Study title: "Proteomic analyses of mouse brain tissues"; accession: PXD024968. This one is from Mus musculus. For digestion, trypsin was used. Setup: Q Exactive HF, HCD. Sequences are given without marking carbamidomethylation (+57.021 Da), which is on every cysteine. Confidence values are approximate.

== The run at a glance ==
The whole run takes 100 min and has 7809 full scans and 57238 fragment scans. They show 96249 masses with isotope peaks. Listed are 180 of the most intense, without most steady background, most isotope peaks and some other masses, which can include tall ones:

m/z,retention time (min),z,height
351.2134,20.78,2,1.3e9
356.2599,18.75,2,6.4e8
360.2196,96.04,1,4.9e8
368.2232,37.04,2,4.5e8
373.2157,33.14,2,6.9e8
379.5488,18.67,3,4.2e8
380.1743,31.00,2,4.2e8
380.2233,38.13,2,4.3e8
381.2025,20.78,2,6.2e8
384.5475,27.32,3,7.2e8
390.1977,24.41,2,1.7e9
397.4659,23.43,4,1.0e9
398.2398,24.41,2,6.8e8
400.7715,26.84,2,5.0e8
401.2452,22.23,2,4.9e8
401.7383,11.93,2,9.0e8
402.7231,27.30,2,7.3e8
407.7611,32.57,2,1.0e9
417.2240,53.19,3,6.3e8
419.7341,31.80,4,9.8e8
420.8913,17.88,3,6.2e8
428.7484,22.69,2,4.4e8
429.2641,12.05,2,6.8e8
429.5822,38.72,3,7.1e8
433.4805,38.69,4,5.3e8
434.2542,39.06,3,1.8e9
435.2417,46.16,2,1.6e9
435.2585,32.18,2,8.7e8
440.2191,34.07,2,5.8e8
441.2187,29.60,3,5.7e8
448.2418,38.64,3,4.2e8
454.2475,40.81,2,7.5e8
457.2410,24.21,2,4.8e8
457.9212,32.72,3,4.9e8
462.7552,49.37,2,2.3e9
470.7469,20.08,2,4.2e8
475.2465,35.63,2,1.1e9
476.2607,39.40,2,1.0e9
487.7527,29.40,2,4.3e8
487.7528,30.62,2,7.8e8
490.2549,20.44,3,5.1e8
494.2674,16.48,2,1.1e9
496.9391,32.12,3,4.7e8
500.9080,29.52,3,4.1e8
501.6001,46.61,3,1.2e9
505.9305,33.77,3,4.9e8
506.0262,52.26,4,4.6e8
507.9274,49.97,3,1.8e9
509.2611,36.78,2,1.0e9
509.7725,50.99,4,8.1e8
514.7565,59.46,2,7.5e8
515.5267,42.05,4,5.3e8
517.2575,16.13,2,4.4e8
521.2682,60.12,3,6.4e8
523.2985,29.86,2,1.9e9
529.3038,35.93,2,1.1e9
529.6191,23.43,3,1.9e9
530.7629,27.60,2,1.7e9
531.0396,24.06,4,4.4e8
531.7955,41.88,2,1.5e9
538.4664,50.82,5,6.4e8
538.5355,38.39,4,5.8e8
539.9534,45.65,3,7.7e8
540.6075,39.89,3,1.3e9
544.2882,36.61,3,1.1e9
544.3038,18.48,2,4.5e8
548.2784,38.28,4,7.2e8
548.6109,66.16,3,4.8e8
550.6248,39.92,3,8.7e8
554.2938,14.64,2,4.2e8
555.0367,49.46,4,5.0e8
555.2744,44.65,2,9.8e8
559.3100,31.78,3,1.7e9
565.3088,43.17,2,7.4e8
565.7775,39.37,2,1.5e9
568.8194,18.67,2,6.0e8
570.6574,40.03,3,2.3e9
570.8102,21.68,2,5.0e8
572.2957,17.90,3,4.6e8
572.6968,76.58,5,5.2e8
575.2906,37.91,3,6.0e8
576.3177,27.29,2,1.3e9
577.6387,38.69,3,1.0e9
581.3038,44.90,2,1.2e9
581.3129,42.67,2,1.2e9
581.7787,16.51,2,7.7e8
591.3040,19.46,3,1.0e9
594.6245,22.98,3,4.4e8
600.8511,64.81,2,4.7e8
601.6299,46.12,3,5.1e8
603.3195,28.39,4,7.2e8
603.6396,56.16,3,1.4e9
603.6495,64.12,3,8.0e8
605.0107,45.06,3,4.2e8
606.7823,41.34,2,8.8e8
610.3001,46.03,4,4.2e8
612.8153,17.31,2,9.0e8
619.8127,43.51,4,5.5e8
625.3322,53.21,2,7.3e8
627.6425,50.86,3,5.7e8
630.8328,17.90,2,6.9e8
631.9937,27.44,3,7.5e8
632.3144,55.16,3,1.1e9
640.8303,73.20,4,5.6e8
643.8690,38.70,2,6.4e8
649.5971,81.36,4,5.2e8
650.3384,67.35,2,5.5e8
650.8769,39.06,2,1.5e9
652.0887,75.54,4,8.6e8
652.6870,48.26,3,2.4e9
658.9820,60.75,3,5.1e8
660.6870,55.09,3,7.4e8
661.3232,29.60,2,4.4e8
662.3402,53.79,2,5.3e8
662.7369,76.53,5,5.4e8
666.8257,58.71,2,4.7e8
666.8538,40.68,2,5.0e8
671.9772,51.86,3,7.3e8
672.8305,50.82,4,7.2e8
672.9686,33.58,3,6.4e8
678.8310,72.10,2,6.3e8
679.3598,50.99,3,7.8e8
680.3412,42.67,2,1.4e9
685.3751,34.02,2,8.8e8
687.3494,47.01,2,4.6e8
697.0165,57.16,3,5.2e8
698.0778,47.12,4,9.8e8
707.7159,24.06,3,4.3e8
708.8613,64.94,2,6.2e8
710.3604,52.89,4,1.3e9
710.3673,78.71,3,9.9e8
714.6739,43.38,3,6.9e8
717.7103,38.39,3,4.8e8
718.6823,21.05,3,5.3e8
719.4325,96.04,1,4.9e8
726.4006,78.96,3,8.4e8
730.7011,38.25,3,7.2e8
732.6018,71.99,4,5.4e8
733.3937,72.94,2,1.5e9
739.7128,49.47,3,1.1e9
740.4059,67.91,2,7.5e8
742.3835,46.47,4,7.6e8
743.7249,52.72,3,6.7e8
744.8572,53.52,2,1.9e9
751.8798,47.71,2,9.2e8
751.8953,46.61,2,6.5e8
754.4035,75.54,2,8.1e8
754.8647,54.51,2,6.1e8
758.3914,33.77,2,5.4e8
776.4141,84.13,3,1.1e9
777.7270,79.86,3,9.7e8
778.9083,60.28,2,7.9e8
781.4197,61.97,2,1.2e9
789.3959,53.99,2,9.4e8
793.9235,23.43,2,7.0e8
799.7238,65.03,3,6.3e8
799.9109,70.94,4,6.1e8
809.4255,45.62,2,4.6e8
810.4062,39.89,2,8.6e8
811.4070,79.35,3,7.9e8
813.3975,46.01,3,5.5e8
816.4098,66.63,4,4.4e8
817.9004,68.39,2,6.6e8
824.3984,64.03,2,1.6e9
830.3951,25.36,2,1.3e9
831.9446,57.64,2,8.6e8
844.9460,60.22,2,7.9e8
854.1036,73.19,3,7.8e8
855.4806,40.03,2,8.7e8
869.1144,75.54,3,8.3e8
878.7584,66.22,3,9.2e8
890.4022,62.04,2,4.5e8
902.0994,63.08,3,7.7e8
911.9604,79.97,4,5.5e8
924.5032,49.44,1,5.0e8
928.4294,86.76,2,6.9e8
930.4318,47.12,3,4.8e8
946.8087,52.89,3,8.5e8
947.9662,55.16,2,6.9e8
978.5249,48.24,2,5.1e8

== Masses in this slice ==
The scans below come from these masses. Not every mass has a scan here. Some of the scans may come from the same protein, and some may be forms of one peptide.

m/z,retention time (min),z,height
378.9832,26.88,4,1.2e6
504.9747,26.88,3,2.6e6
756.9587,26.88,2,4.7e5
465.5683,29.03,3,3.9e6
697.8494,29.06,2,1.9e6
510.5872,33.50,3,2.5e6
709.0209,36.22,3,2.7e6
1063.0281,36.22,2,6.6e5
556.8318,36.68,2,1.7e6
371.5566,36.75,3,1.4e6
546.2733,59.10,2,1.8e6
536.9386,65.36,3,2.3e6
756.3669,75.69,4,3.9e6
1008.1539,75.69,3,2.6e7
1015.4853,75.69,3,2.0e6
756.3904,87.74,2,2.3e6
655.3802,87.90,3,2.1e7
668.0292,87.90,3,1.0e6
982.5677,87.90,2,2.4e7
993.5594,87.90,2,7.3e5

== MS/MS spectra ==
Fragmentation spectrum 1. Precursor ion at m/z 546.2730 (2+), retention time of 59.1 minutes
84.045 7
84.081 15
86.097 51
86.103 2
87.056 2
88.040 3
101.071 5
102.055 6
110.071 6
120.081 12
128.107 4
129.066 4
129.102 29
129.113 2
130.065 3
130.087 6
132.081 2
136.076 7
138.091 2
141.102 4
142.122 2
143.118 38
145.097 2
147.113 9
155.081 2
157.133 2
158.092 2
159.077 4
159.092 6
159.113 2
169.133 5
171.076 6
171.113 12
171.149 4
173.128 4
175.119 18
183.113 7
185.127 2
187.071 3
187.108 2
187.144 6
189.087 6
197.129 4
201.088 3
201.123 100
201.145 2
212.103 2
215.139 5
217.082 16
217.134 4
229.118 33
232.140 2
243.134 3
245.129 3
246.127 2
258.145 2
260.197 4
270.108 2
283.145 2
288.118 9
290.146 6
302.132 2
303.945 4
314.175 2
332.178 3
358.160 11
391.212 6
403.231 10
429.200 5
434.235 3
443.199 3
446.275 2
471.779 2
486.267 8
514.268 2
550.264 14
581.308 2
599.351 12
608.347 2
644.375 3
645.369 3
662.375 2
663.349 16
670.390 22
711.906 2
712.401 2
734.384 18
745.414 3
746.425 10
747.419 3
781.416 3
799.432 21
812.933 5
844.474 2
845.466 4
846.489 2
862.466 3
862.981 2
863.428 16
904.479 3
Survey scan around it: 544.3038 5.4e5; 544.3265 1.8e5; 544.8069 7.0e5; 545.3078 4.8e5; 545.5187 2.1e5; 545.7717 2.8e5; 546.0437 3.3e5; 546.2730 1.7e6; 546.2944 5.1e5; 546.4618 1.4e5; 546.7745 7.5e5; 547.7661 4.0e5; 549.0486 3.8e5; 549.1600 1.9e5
Assignments:
175.119 → y_1 +R
290.146 → y_2 +D
403.231 → y_3 +L
550.264 → y_4 +M(ox)
663.349 → y_5 +L
332.178 → y_5^2+
734.384 → y_6 +A
863.428 → y_7 +E
229.118 → b_2 +DL
358.160 → b_3 +E
429.200 → b_4 +A
158.092 → y_1-NH3
486.267 → y_4-CH4SO
599.351 → y_5-CH4SO
670.390 → y_6-CH4SO
799.432 → y_7-CH4SO
88.040 → a_1
201.123 → a_2
157.133 → int. AL-CO
185.127 → int. AL
201.088 → int. EA
215.139 → int. LE-CO
243.134 → int. LE
84.045 → E-H2O immonium
86.097 → L/I immonium
102.055 → E immonium
129.113 → R immonium
Best match: DLEALM(ox)LDR
ID confidence: secure, 99%
Lower-ranked matches: n/a
From: Phosphoglucomutase-1 (Pgm1, Q9D0F9)

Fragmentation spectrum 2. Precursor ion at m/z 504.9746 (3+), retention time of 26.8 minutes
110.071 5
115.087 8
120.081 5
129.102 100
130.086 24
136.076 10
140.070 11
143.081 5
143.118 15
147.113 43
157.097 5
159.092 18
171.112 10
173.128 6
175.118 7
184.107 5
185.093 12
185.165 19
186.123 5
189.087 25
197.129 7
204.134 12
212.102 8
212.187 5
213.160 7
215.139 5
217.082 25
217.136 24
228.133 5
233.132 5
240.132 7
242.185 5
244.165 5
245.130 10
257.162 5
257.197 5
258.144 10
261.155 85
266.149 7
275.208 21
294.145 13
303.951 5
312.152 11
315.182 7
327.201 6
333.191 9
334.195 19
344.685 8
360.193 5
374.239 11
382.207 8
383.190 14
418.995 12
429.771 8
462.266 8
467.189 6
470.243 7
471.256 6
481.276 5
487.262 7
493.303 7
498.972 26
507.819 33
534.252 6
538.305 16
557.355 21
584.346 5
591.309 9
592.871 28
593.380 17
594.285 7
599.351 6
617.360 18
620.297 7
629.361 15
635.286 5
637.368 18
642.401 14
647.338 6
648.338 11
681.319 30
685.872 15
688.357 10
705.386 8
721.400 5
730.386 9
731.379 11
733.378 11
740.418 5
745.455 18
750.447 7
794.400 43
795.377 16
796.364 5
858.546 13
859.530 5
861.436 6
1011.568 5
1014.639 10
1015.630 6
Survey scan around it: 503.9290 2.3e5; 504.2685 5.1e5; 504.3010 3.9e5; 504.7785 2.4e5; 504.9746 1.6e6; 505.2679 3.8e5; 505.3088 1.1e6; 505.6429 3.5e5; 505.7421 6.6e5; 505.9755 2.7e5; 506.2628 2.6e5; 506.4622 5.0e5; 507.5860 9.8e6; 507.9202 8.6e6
Assignments:
147.113 → y_1 +K
275.208 → y_2 +K
617.360 → y_5 +NVE
745.455 → y_6 +K
858.546 → y_7 +I
429.771 → y_7^2+
1014.639 → y_9 +GV
507.819 → y_9^2+
557.355 → y_10^2+ +V
592.871 → y_11^2+ +A
642.401 → y_12^2+ +V
129.102 → y_1-H2O
130.086 → y_1-NH3
257.197 → y_2-H2O
599.351 → y_5-H2O
212.102 → b_2-H2O
312.152 → b_3-NH3
382.207 → b_4-H2O
383.190 → b_4-NH3
481.276 → b_5-H2O
538.305 → b_6-H2O
637.368 → b_7-H2O
750.447 → b_8-H2O
498.972 → precursor-H2O^3+
228.133 → int. AVG
327.201 → int. VAVG
471.256 → int. KNVE
Best match: QTVAVGVIKNVEKK
ID confidence: secure, 99%
Lower-ranked matches: n/a
From: Elongation factor 1-alpha 2 (Eef1a2, P62631)

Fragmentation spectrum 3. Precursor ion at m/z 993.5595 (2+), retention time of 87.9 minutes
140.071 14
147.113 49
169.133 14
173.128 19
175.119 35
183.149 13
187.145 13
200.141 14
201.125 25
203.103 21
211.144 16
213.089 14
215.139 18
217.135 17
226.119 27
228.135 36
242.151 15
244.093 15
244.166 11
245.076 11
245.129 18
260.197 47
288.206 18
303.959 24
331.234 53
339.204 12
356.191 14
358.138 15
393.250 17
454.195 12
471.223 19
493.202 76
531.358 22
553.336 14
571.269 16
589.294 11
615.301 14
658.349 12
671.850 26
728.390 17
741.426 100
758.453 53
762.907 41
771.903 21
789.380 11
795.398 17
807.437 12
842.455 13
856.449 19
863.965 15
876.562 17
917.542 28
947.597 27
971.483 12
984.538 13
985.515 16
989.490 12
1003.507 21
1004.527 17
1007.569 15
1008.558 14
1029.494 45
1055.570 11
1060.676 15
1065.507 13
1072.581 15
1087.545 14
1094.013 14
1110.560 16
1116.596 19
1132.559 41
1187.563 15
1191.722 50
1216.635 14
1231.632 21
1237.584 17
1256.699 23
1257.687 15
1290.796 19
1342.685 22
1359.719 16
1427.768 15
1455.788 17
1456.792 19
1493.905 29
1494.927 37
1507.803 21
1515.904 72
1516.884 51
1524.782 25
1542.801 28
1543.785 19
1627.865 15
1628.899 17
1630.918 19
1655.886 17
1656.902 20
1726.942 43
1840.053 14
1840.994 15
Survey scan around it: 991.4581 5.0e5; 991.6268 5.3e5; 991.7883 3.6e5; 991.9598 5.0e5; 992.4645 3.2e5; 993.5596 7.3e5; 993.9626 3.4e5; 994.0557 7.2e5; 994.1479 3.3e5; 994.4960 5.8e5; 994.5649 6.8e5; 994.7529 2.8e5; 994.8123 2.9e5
Assignments: -
Best match: unassigned

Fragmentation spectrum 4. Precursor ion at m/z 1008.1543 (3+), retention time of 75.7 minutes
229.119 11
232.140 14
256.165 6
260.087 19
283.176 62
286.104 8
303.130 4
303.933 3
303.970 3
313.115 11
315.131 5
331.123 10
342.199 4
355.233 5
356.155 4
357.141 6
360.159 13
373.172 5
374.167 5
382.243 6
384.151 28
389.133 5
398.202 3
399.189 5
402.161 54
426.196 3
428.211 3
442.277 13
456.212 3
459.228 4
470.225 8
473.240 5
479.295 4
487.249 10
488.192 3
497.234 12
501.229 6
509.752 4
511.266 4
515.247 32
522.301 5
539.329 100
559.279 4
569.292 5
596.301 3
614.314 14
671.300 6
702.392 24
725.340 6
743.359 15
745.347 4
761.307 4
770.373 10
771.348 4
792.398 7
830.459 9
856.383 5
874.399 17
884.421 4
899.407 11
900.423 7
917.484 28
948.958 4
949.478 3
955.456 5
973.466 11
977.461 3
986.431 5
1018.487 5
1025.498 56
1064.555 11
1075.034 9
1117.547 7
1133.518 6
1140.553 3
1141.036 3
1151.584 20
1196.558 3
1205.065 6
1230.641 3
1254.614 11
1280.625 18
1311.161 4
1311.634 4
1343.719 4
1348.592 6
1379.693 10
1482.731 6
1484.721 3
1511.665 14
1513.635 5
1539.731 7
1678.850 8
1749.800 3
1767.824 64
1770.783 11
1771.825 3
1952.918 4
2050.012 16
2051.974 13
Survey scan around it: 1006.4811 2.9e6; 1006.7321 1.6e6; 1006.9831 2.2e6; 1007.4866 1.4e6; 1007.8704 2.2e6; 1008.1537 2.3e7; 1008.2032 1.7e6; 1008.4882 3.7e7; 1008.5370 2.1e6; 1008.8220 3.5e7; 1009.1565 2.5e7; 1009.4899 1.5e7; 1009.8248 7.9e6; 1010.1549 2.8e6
Assignments:
232.140 → y_2 +GR
442.277 → y_4 +PL
539.329 → y_5 +P
702.392 → y_6 +Y
830.459 → y_7 +Q
917.484 → y_8 +S
1064.555 → y_9 +F
1151.584 → y_10 +S
1280.625 → y_11 +E
1379.693 → y_12 +V
1539.731 → y_13 +C
770.373 → y_13^2+
1767.824 → y_15 +PM
884.421 → y_15^2+
1952.918 → y_17 +GK
2050.012 → y_18 +P
1025.498 → y_18^2+
1075.034 → y_19^2+ +V
1140.553 → y_20^2+ +M
1205.065 → y_21^2+ +E
1254.614 → y_22^2+ +V
1311.161 → y_23^2+ +I
260.087 → b_3 +SGD
331.123 → b_4 +A
402.161 → b_5 +A
515.247 → b_6 +I
614.314 → b_7 +V
743.359 → b_8 +E
874.399 → b_9 +M
973.466 → b_10 +V
522.301 → y_5-NH3
1749.800 → y_15-H2O
1196.558 → y_21-NH3^2+
313.115 → b_4-H2O
384.151 → b_5-H2O
497.234 → b_6-H2O
596.301 → b_7-H2O
725.340 → b_8-H2O
856.383 → b_9-H2O
955.456 → b_10-H2O
303.130 → a_4
374.167 → a_5
487.249 → a_6
229.119 → int. VE
256.165 → int. AAI
283.176 → int. PGK
315.131 → int. GDAA
355.233 → int. AAIV
360.159 → int. VEM
382.243 → int. VPGK
389.133 → int. PMC
459.228 → int. VEMV
473.240 → int. IVEM
511.266 → int. PGKPM
671.300 → int. PGKPMC
Best match: SGDAAIVEMVPGKPMCVESFSQYPPLGR
ID confidence: secure, 99%
Lower-ranked matches: n/a
From: Elongation factor 1-alpha 2 (Eef1a2, P62631)

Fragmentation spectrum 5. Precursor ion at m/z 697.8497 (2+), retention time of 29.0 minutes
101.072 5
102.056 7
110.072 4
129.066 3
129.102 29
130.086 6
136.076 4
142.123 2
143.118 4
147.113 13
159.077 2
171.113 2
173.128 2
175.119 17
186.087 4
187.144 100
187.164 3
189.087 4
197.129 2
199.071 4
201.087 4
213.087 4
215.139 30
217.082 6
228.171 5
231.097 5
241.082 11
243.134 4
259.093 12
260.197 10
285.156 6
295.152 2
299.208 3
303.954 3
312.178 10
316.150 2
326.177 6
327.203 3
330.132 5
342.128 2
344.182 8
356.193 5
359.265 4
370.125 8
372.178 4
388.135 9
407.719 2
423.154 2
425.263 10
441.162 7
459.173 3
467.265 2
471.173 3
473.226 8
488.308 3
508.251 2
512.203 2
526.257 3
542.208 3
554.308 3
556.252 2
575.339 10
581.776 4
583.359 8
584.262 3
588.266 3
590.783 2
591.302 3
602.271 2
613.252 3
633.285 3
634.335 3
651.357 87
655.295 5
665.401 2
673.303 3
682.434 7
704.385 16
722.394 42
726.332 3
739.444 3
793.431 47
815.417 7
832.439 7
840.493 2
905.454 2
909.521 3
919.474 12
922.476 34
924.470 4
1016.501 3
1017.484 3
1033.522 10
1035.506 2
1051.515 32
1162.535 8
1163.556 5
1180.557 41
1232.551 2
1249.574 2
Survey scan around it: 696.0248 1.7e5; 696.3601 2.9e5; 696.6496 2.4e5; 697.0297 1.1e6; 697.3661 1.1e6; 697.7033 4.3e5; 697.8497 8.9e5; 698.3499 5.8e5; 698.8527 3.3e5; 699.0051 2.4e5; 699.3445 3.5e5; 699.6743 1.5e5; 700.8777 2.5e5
Assignments:
175.119 → y_1 +R
312.178 → y_2 +H
425.263 → y_3 +I
554.308 → y_4 +E
651.357 → y_5 +P
722.394 → y_6 +A
793.431 → y_7 +A
922.476 → y_8 +E
1051.515 → y_9 +E
526.257 → y_9^2+
1180.557 → y_10 +E
590.783 → y_10^2+
215.139 → b_2 +TI
344.182 → b_3 +E
473.226 → b_4 +E
602.271 → b_5 +E
673.303 → b_6 +A
295.152 → y_2-NH3
634.335 → y_5-NH3
704.385 → y_6-H2O
905.454 → y_8-NH3
581.776 → y_10-H2O^2+
197.129 → b_2-H2O
584.262 → b_5-H2O
655.295 → b_6-H2O
726.332 → b_7-H2O
187.144 → a_2
201.087 → int. EA
231.097 → int. EE-CO
241.082 → int. EE-H2O
243.134 → int. IE
259.093 → int. EE
330.132 → int. EEA
370.125 → int. EEE-H2O
372.178 → int. IEE
388.135 → int. EEE
459.173 → int. EEEA
102.056 → E immonium
110.072 → H immonium
Best match: TIEEEAAPEIHR
ID confidence: secure, 99%
Lower-ranked matches: n/a
From: Voltage-dependent L-type calcium channel subunit alpha-1S (Cacna1s, Q02789)
Likely also present: VKAVNAVGTSENSQESEVIK, charge 3, m/z 697.03; its peaks: y_1 147.113, b_2 228.171, y_2 260.197, b_3 299.208, y_3 359.265, y_4 488.308, y_5 575.339, b_6 583.359, b_8 739.444, y_7 832.439, b_9 840.493, y_8 919.474, y_9 1033.522

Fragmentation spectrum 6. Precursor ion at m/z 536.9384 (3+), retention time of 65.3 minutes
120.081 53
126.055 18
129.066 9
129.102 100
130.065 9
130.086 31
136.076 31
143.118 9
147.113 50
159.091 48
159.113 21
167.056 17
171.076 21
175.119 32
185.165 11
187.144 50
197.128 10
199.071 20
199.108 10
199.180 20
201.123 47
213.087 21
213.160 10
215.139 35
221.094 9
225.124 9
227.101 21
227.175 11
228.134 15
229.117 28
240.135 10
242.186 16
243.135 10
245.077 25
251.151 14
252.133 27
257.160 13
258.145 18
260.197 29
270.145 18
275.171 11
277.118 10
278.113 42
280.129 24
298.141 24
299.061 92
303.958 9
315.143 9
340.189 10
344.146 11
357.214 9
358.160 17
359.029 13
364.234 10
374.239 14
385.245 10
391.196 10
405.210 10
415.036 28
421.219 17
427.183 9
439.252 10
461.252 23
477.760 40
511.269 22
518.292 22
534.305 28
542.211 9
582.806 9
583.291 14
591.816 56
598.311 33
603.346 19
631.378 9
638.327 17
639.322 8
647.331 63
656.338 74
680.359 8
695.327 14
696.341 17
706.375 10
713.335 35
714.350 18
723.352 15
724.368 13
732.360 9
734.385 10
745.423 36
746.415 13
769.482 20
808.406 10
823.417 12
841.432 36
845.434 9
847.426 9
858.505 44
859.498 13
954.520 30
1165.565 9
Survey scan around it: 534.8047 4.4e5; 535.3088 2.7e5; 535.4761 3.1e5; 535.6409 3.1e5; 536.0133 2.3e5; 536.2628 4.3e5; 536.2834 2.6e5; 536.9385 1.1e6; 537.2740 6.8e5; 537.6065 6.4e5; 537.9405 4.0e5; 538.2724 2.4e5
Assignments:
147.113 → y_1 +K
275.171 → y_2 +Q
461.252 → y_3 +W
598.311 → y_4 +H
713.335 → y_5 +D
841.432 → y_6 +K
421.219 → y_6^2+
954.520 → y_7 +L
477.760 → y_7^2+
534.305 → y_8^2+ +I
591.816 → y_9^2+ +D
656.338 → y_10^2+ +E
199.071 → b_2 +(pyro)-QS
298.141 → b_3 +V
427.183 → b_4 +E
542.211 → b_5 +D
129.102 → y_1-H2O
130.086 → y_1-NH3
257.160 → y_2-H2O
258.145 → y_2-NH3
695.327 → y_5-H2O
823.417 → y_6-H2O
582.806 → y_9-H2O^2+
647.331 → y_10-H2O^2+
280.129 → b_3-H2O
171.076 → a_2
270.145 → a_3
344.146 → int. VED
357.214 → int. LKD
358.160 → int. EDI
159.091 → W immonium
Best match: (pyro)-QSVEDILKDHWQK
ID confidence: secure, 99%
Lower-ranked matches: n/a
From: Phosphoglucomutase-1 (Pgm1, Q9D0F9)

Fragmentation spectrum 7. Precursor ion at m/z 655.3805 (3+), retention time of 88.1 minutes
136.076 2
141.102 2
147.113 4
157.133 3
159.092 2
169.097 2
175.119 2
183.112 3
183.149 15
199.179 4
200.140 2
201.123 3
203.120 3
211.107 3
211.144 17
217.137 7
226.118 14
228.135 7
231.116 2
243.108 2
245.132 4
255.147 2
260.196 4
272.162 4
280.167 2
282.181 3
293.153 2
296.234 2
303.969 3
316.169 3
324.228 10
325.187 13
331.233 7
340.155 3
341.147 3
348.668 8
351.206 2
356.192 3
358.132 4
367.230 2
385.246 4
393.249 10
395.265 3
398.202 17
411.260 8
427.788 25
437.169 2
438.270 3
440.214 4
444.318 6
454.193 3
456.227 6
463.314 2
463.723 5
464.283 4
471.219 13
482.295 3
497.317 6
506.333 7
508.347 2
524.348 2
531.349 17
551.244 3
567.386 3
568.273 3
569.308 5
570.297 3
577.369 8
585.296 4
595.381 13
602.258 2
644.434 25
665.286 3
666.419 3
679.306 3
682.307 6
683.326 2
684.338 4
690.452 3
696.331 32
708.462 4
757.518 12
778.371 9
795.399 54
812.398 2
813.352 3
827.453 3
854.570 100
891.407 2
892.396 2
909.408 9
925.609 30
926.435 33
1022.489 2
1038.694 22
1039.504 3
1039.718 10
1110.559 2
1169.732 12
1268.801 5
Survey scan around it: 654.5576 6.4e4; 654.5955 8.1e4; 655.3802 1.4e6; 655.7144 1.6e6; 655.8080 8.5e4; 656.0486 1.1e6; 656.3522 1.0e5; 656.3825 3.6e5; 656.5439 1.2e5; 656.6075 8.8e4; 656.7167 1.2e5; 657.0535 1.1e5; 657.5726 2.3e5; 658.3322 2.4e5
Assignments:
147.113 → y_1 +K
260.196 → y_2 +L
331.233 → y_3 +A
444.318 → y_4 +I
531.349 → y_5 +S
644.434 → y_6 +I
757.518 → y_7 +L
854.570 → y_8 +P
427.788 → y_8^2+
925.609 → y_9 +A
1038.694 → y_10 +L
1169.732 → y_11 +M
1268.801 → y_12 +V
228.135 → b_2 +IN
356.192 → b_3 +Q
471.219 → b_4 +D
568.273 → b_5 +P
696.331 → b_6 +Q
795.399 → b_7 +V
926.435 → b_8 +M
1110.559 → b_10 +LA
211.107 → b_2-NH3
454.193 → b_4-NH3
551.244 → b_5-NH3
679.306 → b_6-NH3
778.371 → b_7-NH3
909.408 → b_8-NH3
1022.489 → b_9-NH3
200.140 → a_2
141.102 → int. AP-CO
169.097 → int. AP
183.112 → int. IS-H2O
183.149 → int. PL-CO
201.123 → int. IS
203.120 → int. VM-CO
211.144 → int. PL
217.137 → int. ML-CO
226.118 → int. PQ
231.116 → int. VM
243.108 → int. NQ
245.132 → int. ML
272.162 → int. SIA
282.181 → int. LAP
316.169 → int. MLA
324.228 → int. PLI
325.187 → int. PQV
341.147 → int. QDP
385.246 → int. ISIA
395.265 → int. LAPL
411.260 → int. PLIS
440.214 → int. DPQV
456.227 → int. PQVM
524.348 → int. PLISI
569.308 → int. PQVML
595.381 → int. PLISIA
Best match: INQDPQVMLAPLISIALK
ID confidence: secure, 99%
Lower-ranked matches: n/a
From: Phosphoglucomutase-1 (Pgm1, Q9D0F9)

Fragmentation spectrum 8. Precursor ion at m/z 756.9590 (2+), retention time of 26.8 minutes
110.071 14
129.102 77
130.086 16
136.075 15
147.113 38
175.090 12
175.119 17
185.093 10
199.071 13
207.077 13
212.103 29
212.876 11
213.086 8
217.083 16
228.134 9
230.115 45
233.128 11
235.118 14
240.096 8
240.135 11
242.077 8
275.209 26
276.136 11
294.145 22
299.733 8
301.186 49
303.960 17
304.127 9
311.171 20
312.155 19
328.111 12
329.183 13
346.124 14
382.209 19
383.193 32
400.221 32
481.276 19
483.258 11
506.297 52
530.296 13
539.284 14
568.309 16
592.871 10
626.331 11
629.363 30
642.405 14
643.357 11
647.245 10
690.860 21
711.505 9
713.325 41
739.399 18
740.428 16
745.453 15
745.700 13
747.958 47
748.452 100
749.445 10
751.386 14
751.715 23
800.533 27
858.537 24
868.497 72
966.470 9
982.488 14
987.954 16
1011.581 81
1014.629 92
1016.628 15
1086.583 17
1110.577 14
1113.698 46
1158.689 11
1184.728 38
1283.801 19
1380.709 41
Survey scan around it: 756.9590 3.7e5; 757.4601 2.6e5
The same neutral mass as scan 2, at another charge and at about the same time. The peaks in common include scan 2's y_1, y_2, y_6, y_7, y_9, y_11^2+ and y_12^2+.
Assignments:
147.113 → y_1 +K
275.209 → y_2 +K
745.453 → y_6
858.537 → y_7 +I
1014.629 → y_9 +GV
1113.698 → y_10 +V
1184.728 → y_11 +A
592.871 → y_11^2+
1283.801 → y_12 +V
642.405 → y_12^2+
230.115 → b_2 +QT
329.183 → b_3 +V
400.221 → b_4 +A
129.102 → y_1-H2O
130.086 → y_1-NH3
212.103 → b_2-H2O
213.086 → b_2-NH3
311.171 → b_3-H2O
312.155 → b_3-NH3
382.209 → b_4-H2O
383.193 → b_4-NH3
481.276 → b_5-H2O
539.284 → b_6-NH3
301.186 → a_3
747.958 → precursor-H2O^2+
748.452 → precursor-NH3^2+
228.134 → int. AVG
Best match: QTVAVGVIKNVEKK
ID confidence: secure, 99%
Lower-ranked matches: n/a
From: Elongation factor 1-alpha 2 (Eef1a2, P62631)

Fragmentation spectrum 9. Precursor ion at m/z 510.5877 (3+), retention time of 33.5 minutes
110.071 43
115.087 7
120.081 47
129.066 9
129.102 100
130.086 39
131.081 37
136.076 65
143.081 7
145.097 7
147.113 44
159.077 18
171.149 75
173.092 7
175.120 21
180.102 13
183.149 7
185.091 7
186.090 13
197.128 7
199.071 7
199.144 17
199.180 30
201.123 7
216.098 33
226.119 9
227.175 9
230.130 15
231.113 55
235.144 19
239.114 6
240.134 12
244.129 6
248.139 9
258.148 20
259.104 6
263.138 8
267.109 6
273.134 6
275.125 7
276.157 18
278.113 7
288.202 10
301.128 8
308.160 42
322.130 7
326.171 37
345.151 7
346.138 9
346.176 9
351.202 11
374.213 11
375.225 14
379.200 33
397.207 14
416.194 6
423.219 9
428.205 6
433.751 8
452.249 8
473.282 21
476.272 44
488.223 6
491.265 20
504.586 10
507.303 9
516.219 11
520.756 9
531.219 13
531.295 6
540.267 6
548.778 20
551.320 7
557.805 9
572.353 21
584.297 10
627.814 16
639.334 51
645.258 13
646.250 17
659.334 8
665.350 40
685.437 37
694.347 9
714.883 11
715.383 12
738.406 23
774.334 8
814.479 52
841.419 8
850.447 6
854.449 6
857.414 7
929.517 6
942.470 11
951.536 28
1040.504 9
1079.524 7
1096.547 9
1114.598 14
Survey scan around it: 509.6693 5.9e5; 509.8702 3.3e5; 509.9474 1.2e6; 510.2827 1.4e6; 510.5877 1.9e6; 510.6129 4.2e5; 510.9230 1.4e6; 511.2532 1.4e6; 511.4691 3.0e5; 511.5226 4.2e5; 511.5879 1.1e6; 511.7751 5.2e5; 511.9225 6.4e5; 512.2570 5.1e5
Assignments:
147.113 → y_1 +K
276.157 → y_2 +E
375.225 → y_3 +V
476.272 → y_4 +T
639.334 → y_5 +Y
738.406 → y_6 +V
433.751 → y_7^2+ +K
491.265 → y_8^2+ +D
1096.547 → y_9 +N(deam)
548.778 → y_9^2+
584.297 → y_10^2+ +A
129.102 → y_1-H2O
130.086 → y_1-NH3
258.148 → y_2-H2O
230.130 → y_4-NH3^2+
1079.524 → y_9-NH3
540.267 → y_9-NH3^2+
259.104 → b_2-NH3
345.151 → b_3-H2O
346.138 → b_3-NH3
416.194 → b_4-H2O
531.219 → b_5-H2O
646.250 → b_6-H2O
774.334 → b_7-H2O
248.139 → a_2
504.586 → precursor-H2O^3+
120.081 → F immonium
136.076 → Y immonium
Best match: QFSAN(deam)DKVYTVEK
ID confidence: secure, 99%
Lower-ranked matches: n/a
From: Phosphoglucomutase-1 (Pgm1, Q9D0F9)

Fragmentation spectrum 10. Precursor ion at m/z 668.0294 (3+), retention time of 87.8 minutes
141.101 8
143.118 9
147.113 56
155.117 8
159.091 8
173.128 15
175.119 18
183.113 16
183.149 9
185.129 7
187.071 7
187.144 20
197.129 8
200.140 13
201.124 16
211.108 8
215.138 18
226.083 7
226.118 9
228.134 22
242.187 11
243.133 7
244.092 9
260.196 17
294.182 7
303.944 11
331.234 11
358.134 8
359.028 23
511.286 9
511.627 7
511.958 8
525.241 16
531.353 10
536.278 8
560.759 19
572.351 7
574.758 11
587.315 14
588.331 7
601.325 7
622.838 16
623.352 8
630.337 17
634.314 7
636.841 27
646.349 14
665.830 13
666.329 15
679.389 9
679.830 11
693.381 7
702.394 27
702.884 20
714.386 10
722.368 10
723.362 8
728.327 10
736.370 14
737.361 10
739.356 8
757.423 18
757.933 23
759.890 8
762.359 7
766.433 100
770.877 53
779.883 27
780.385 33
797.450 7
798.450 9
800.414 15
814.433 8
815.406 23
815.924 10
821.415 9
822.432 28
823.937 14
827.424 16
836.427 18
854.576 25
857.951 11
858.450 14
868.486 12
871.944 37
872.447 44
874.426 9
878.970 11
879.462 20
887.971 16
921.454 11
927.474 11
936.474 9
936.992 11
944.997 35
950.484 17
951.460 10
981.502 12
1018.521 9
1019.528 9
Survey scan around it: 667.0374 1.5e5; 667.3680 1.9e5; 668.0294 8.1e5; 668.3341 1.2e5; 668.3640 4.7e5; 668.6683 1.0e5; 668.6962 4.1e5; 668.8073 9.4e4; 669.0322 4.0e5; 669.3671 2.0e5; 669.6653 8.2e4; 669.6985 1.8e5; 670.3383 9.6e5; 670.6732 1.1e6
Assignments:
147.113 → y_1 +K
260.196 → y_2 +L
331.234 → y_3 +A
531.353 → y_5 +SI
854.576 → y_8 +PLI
823.937 → y_15^2+
887.971 → y_16^2+ +Q
944.997 → y_17^2+ +N
630.337 → y_17^3+
228.134 → b_2 +IN
242.187 → y_2-H2O
878.970 → y_16-H2O^2+
879.462 → y_16-NH3^2+
936.474 → y_17-NH3^2+
211.108 → b_2-NH3
200.140 → a_2
Best match: INQDPQVMLAPLISIALK + a calcium ion in place of two protons (+37.947 Da) (site open)
ID confidence: uncertain, 40%
Lower-ranked matches: n/a
From: Phosphoglucomutase-1 (Pgm1, Q9D0F9), if the peptide is right

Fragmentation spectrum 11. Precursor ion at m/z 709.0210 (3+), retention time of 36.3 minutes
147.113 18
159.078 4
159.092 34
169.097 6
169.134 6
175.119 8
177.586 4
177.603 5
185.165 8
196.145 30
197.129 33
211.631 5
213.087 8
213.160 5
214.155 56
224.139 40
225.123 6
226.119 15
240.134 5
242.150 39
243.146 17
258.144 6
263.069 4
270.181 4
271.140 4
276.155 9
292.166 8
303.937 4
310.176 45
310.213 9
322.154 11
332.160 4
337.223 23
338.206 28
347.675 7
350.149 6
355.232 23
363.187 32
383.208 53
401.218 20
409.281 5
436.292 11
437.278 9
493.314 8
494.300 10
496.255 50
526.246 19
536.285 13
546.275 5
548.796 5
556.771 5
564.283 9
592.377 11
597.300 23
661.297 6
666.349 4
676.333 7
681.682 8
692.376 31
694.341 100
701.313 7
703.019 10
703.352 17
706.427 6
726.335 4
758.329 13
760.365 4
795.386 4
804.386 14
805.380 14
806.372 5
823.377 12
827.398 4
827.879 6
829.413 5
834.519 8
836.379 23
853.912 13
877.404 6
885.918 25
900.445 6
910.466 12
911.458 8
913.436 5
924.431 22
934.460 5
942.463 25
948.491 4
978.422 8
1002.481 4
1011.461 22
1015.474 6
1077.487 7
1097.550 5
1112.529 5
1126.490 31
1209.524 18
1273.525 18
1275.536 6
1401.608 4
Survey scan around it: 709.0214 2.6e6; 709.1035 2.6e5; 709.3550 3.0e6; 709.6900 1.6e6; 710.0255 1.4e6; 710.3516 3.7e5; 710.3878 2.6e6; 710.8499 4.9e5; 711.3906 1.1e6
Assignments:
147.113 → y_1 +K
276.155 → y_2 +E
363.187 → y_3 +S
526.246 → y_4 +Y
694.341 → y_6 +PA
347.675 → y_6^2+
823.377 → y_7 +E
924.431 → y_8 +T
1011.461 → y_9 +S
1126.490 → y_10 +D
1273.525 → y_11 +M(ox)
1401.608 → y_12 +K
701.313 → y_12^2+
758.329 → y_13^2+ +N
836.379 → y_15^2+ +GV
885.918 → y_16^2+ +V
942.463 → y_17^2+ +I
242.150 → b_2 +QL
355.232 → b_3 +I
258.144 → y_2-H2O
676.333 → y_6-H2O
1209.524 → y_11-CH4SO
726.335 → y_13-CH4SO^2+
804.386 → y_15-CH4SO^2+
853.912 → y_16-CH4SO^2+
877.404 → y_16-NH3^2+
224.139 → b_2-H2O
225.123 → b_2-NH3
337.223 → b_3-H2O
338.206 → b_3-NH3
436.292 → b_4-H2O
437.278 → b_4-NH3
493.314 → b_5-H2O
494.300 → b_5-NH3
592.377 → b_6-H2O
706.427 → b_7-H2O
834.519 → b_8-H2O
548.796 → b_10-H2O^2+
214.155 → a_2
703.019 → precursor-H2O^3+
169.097 → int. PA
185.165 → int. IV-CO
213.160 → int. IV
243.146 → int. NK
263.069 → int. M(ox)D
270.181 → int. IVG
271.140 → int. GVN
332.160 → int. PAY
703.352 → precursor-H2O^3+ 13C
Best match: QLIVGVNKM(ox)DSTEPAYSEK
ID confidence: secure, 99%
Lower-ranked matches: n/a
From: Elongation factor 1-alpha 2 (Eef1a2, P62631)

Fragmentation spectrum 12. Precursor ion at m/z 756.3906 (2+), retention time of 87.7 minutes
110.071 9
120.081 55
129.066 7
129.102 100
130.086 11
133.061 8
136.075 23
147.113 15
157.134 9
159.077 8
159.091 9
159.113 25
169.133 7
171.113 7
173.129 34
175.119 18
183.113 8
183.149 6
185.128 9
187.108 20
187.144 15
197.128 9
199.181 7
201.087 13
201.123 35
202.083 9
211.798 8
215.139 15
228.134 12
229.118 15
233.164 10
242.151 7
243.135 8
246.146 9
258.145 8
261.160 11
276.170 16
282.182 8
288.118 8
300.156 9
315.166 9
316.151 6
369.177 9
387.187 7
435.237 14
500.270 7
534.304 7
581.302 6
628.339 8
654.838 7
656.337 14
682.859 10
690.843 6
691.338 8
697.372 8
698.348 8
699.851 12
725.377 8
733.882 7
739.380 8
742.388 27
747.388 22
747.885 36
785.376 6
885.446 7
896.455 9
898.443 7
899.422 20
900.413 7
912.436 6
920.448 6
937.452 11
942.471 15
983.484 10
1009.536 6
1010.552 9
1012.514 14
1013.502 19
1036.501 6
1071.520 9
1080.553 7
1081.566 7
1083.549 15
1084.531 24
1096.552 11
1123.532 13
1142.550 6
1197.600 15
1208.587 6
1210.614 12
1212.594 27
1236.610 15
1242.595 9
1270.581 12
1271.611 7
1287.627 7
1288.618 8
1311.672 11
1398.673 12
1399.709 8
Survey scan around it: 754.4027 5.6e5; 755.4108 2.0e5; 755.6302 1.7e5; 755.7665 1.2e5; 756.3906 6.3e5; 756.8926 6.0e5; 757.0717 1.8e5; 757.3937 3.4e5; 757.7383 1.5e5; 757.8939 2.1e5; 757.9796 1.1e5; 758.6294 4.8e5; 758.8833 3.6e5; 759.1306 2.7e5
Assignments:
175.119 → y_1 +R
435.237 → y_3 +LM(ox)
534.304 → y_4 +V
1081.566 → y_8
1212.594 → y_9 +M
1311.672 → y_10 +V
656.337 → y_10^2+
1398.673 → y_11 +S
699.851 → y_11^2+
201.123 → b_2 +LS
690.843 → y_11-H2O^2+
691.338 → y_11-NH3^2+
183.113 → b_2-H2O
282.182 → b_3-H2O
173.129 → a_2
747.388 → precursor-H2O^2+
747.885 → precursor-NH3^2+
120.081 → F immonium
Best match: LSVMFEDRVLM(ox)R
ID confidence: uncertain, 60%
Lower-ranked matches: n/a
From: Serine/threonine-protein kinase ATR (Atr, Q9JKK8), if the peptide is right

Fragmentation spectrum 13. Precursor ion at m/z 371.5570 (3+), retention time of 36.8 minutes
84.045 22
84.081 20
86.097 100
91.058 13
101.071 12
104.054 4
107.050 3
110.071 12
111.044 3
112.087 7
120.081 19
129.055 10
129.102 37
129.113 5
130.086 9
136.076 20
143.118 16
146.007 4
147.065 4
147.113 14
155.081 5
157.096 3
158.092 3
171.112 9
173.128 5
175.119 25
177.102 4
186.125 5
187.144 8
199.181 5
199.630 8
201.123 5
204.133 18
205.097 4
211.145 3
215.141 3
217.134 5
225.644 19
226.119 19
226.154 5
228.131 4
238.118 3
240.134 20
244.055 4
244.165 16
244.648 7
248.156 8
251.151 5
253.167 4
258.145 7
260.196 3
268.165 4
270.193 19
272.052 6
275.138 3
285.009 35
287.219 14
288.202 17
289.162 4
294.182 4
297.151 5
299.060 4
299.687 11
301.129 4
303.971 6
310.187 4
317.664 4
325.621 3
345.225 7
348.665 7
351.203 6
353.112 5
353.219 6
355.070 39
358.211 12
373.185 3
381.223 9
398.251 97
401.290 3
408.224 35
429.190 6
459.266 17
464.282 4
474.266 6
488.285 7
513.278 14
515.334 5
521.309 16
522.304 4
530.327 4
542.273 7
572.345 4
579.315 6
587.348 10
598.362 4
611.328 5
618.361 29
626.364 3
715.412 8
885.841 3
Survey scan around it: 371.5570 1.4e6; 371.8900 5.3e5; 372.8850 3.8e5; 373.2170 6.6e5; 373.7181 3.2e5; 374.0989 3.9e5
Assignments:
147.113 → y_1 +K
204.133 → y_2 +G
351.203 → y_3 +F
408.224 → y_4 +G
521.309 → y_5 +L
618.361 → y_6 +P
715.412 → y_7 +P
358.211 → y_7^2+
270.193 → b_2 +RI
398.251 → b_3 +Q
199.630 → b_3^2+
248.156 → b_4^2+ +P
129.102 → y_1-H2O
130.086 → y_1-NH3
186.125 → y_2-H2O
253.167 → b_2-NH3
381.223 → b_3-NH3
129.113 → a_1
268.165 → int. PLG
84.045 → Q-NH3 immonium
84.081 → K-NH3 immonium
86.097 → L/I immonium
101.071 → Q immonium
112.087 → R-NH3 immonium
120.081 → F immonium
Best match: RIQPPLGFGK
ID confidence: secure, 99%
Lower-ranked matches: n/a
From: Voltage-dependent L-type calcium channel subunit alpha-1S (Cacna1s, Q02789) (or a close relative)

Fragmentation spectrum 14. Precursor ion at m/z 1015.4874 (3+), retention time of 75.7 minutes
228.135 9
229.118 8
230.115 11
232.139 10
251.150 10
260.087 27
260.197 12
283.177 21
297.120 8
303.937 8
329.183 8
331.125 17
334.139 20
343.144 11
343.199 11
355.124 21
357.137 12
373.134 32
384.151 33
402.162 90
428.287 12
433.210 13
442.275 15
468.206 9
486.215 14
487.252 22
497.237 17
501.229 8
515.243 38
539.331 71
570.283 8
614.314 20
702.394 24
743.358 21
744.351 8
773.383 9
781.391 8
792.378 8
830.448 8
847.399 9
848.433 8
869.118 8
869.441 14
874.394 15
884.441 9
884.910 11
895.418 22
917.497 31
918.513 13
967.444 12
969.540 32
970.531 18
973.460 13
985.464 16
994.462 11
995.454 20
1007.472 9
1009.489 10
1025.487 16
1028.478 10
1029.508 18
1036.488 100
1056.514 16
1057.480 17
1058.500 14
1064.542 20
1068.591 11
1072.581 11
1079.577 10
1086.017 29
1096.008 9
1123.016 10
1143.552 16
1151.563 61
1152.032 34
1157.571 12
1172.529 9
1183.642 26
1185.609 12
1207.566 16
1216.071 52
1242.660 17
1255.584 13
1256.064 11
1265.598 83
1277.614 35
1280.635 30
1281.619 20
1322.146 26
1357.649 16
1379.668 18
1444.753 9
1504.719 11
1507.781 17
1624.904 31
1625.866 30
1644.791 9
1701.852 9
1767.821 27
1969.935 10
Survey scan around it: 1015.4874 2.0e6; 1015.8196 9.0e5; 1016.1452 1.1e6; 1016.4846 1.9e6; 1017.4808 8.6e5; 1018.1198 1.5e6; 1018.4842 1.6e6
Assignments: -
Best match: unassigned

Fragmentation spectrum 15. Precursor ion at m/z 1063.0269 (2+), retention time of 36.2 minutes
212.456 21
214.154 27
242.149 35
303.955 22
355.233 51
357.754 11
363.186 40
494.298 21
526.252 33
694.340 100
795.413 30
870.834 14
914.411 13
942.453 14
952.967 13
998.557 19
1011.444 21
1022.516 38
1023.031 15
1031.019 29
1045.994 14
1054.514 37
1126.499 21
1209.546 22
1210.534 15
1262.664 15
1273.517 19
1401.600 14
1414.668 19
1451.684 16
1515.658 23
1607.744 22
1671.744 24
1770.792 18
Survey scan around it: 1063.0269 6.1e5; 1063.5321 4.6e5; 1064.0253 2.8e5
Same neutral mass as scan 11, in a different charge state and at about the same time. Shared peaks include that scan's y_3, y_4, y_6, y_9, y_10, y_11, y_12 and y_17^2+.
Assignments:
363.186 → y_3 +SEK
526.252 → y_4 +Y
694.340 → y_6 +PA
1011.444 → y_9 +STE
1126.499 → y_10 +D
1273.517 → y_11 +M(ox)
1401.600 → y_12 +K
1515.658 → y_13 +N
1671.744 → y_15 +GV
1770.792 → y_16 +V
942.453 → y_17^2+ +I
242.149 → b_2 +QL
355.233 → b_3 +I
1607.744 → y_15-CH4SO
494.298 → b_5-NH3
1414.668 → b_13-NH3
214.154 → a_2
1031.019 → precursor-CH4SO^2+
1054.514 → precursor-NH3^2+
Best match: QLIVGVNKM(ox)DSTEPAYSEK
ID confidence: secure, 99%
Lower-ranked matches: n/a
From: Elongation factor 1-alpha 2 (Eef1a2, P62631)

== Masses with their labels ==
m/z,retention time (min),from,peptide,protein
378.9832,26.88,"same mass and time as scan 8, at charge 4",QTVAVGVIKNVEKK,Eef1a2
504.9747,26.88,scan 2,QTVAVGVIKNVEKK,Eef1a2
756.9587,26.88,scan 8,QTVAVGVIKNVEKK,Eef1a2
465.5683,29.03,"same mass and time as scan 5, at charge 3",TIEEEAAPEIHR,Cacna1s
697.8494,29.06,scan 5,TIEEEAAPEIHR,Cacna1s
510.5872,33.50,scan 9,QFSAN(deam)DKVYTVEK,Pgm1
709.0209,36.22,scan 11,QLIVGVNKM(ox)DSTEPAYSEK,Eef1a2
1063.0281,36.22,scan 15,QLIVGVNKM(ox)DSTEPAYSEK,Eef1a2
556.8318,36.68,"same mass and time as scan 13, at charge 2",RIQPPLGFGK,Cacna1s (or a close relative)
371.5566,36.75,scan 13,RIQPPLGFGK,Cacna1s (or a close relative)
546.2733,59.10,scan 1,DLEALM(ox)LDR,Pgm1
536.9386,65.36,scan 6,(pyro)-QSVEDILKDHWQK,Pgm1
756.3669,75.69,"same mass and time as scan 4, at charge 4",SGDAAIVEMVPGKPMCVESFSQYPPLGR,Eef1a2
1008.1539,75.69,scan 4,SGDAAIVEMVPGKPMCVESFSQYPPLGR,Eef1a2
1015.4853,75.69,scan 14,no label,-
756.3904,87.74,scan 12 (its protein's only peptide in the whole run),LSVMFEDRVLM(ox)R (uncertain),"Atr, if the peptide is right (rests on one peptide)"
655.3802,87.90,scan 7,INQDPQVMLAPLISIALK,Pgm1
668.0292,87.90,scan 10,INQDPQVMLAPLISIALK + a calcium ion in place of two protons (+37.947 Da) (site open) (only a guess),"Pgm1, if the peptide is right"
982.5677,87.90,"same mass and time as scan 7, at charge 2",INQDPQVMLAPLISIALK,Pgm1
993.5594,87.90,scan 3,no label,-

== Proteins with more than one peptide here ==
- Scans 1, 6, 7 and 9: 4 peptides of Phosphoglucomutase-1 (Pgm1, Q9D0F9). These scans cover residues 407-419, 444-452, 458-470 and 528-545 of its 562 residues. Scan 10 may belong here too.
- Scans 2, 4, 8, 11 and 15: 3 peptides of Elongation factor 1-alpha 2 (Eef1a2, P62631). These scans cover residues 147-165, 396-423 and 431-444 of its 463 residues.
- Scans 5 and 13: 2 peptides of Voltage-dependent L-type calcium channel subunit alpha-1S (Cacna1s, Q02789). These scans cover residues 1428-1437 and 1561-1572 of its 1852 residues. 1 of the peptides could also come from a close relative.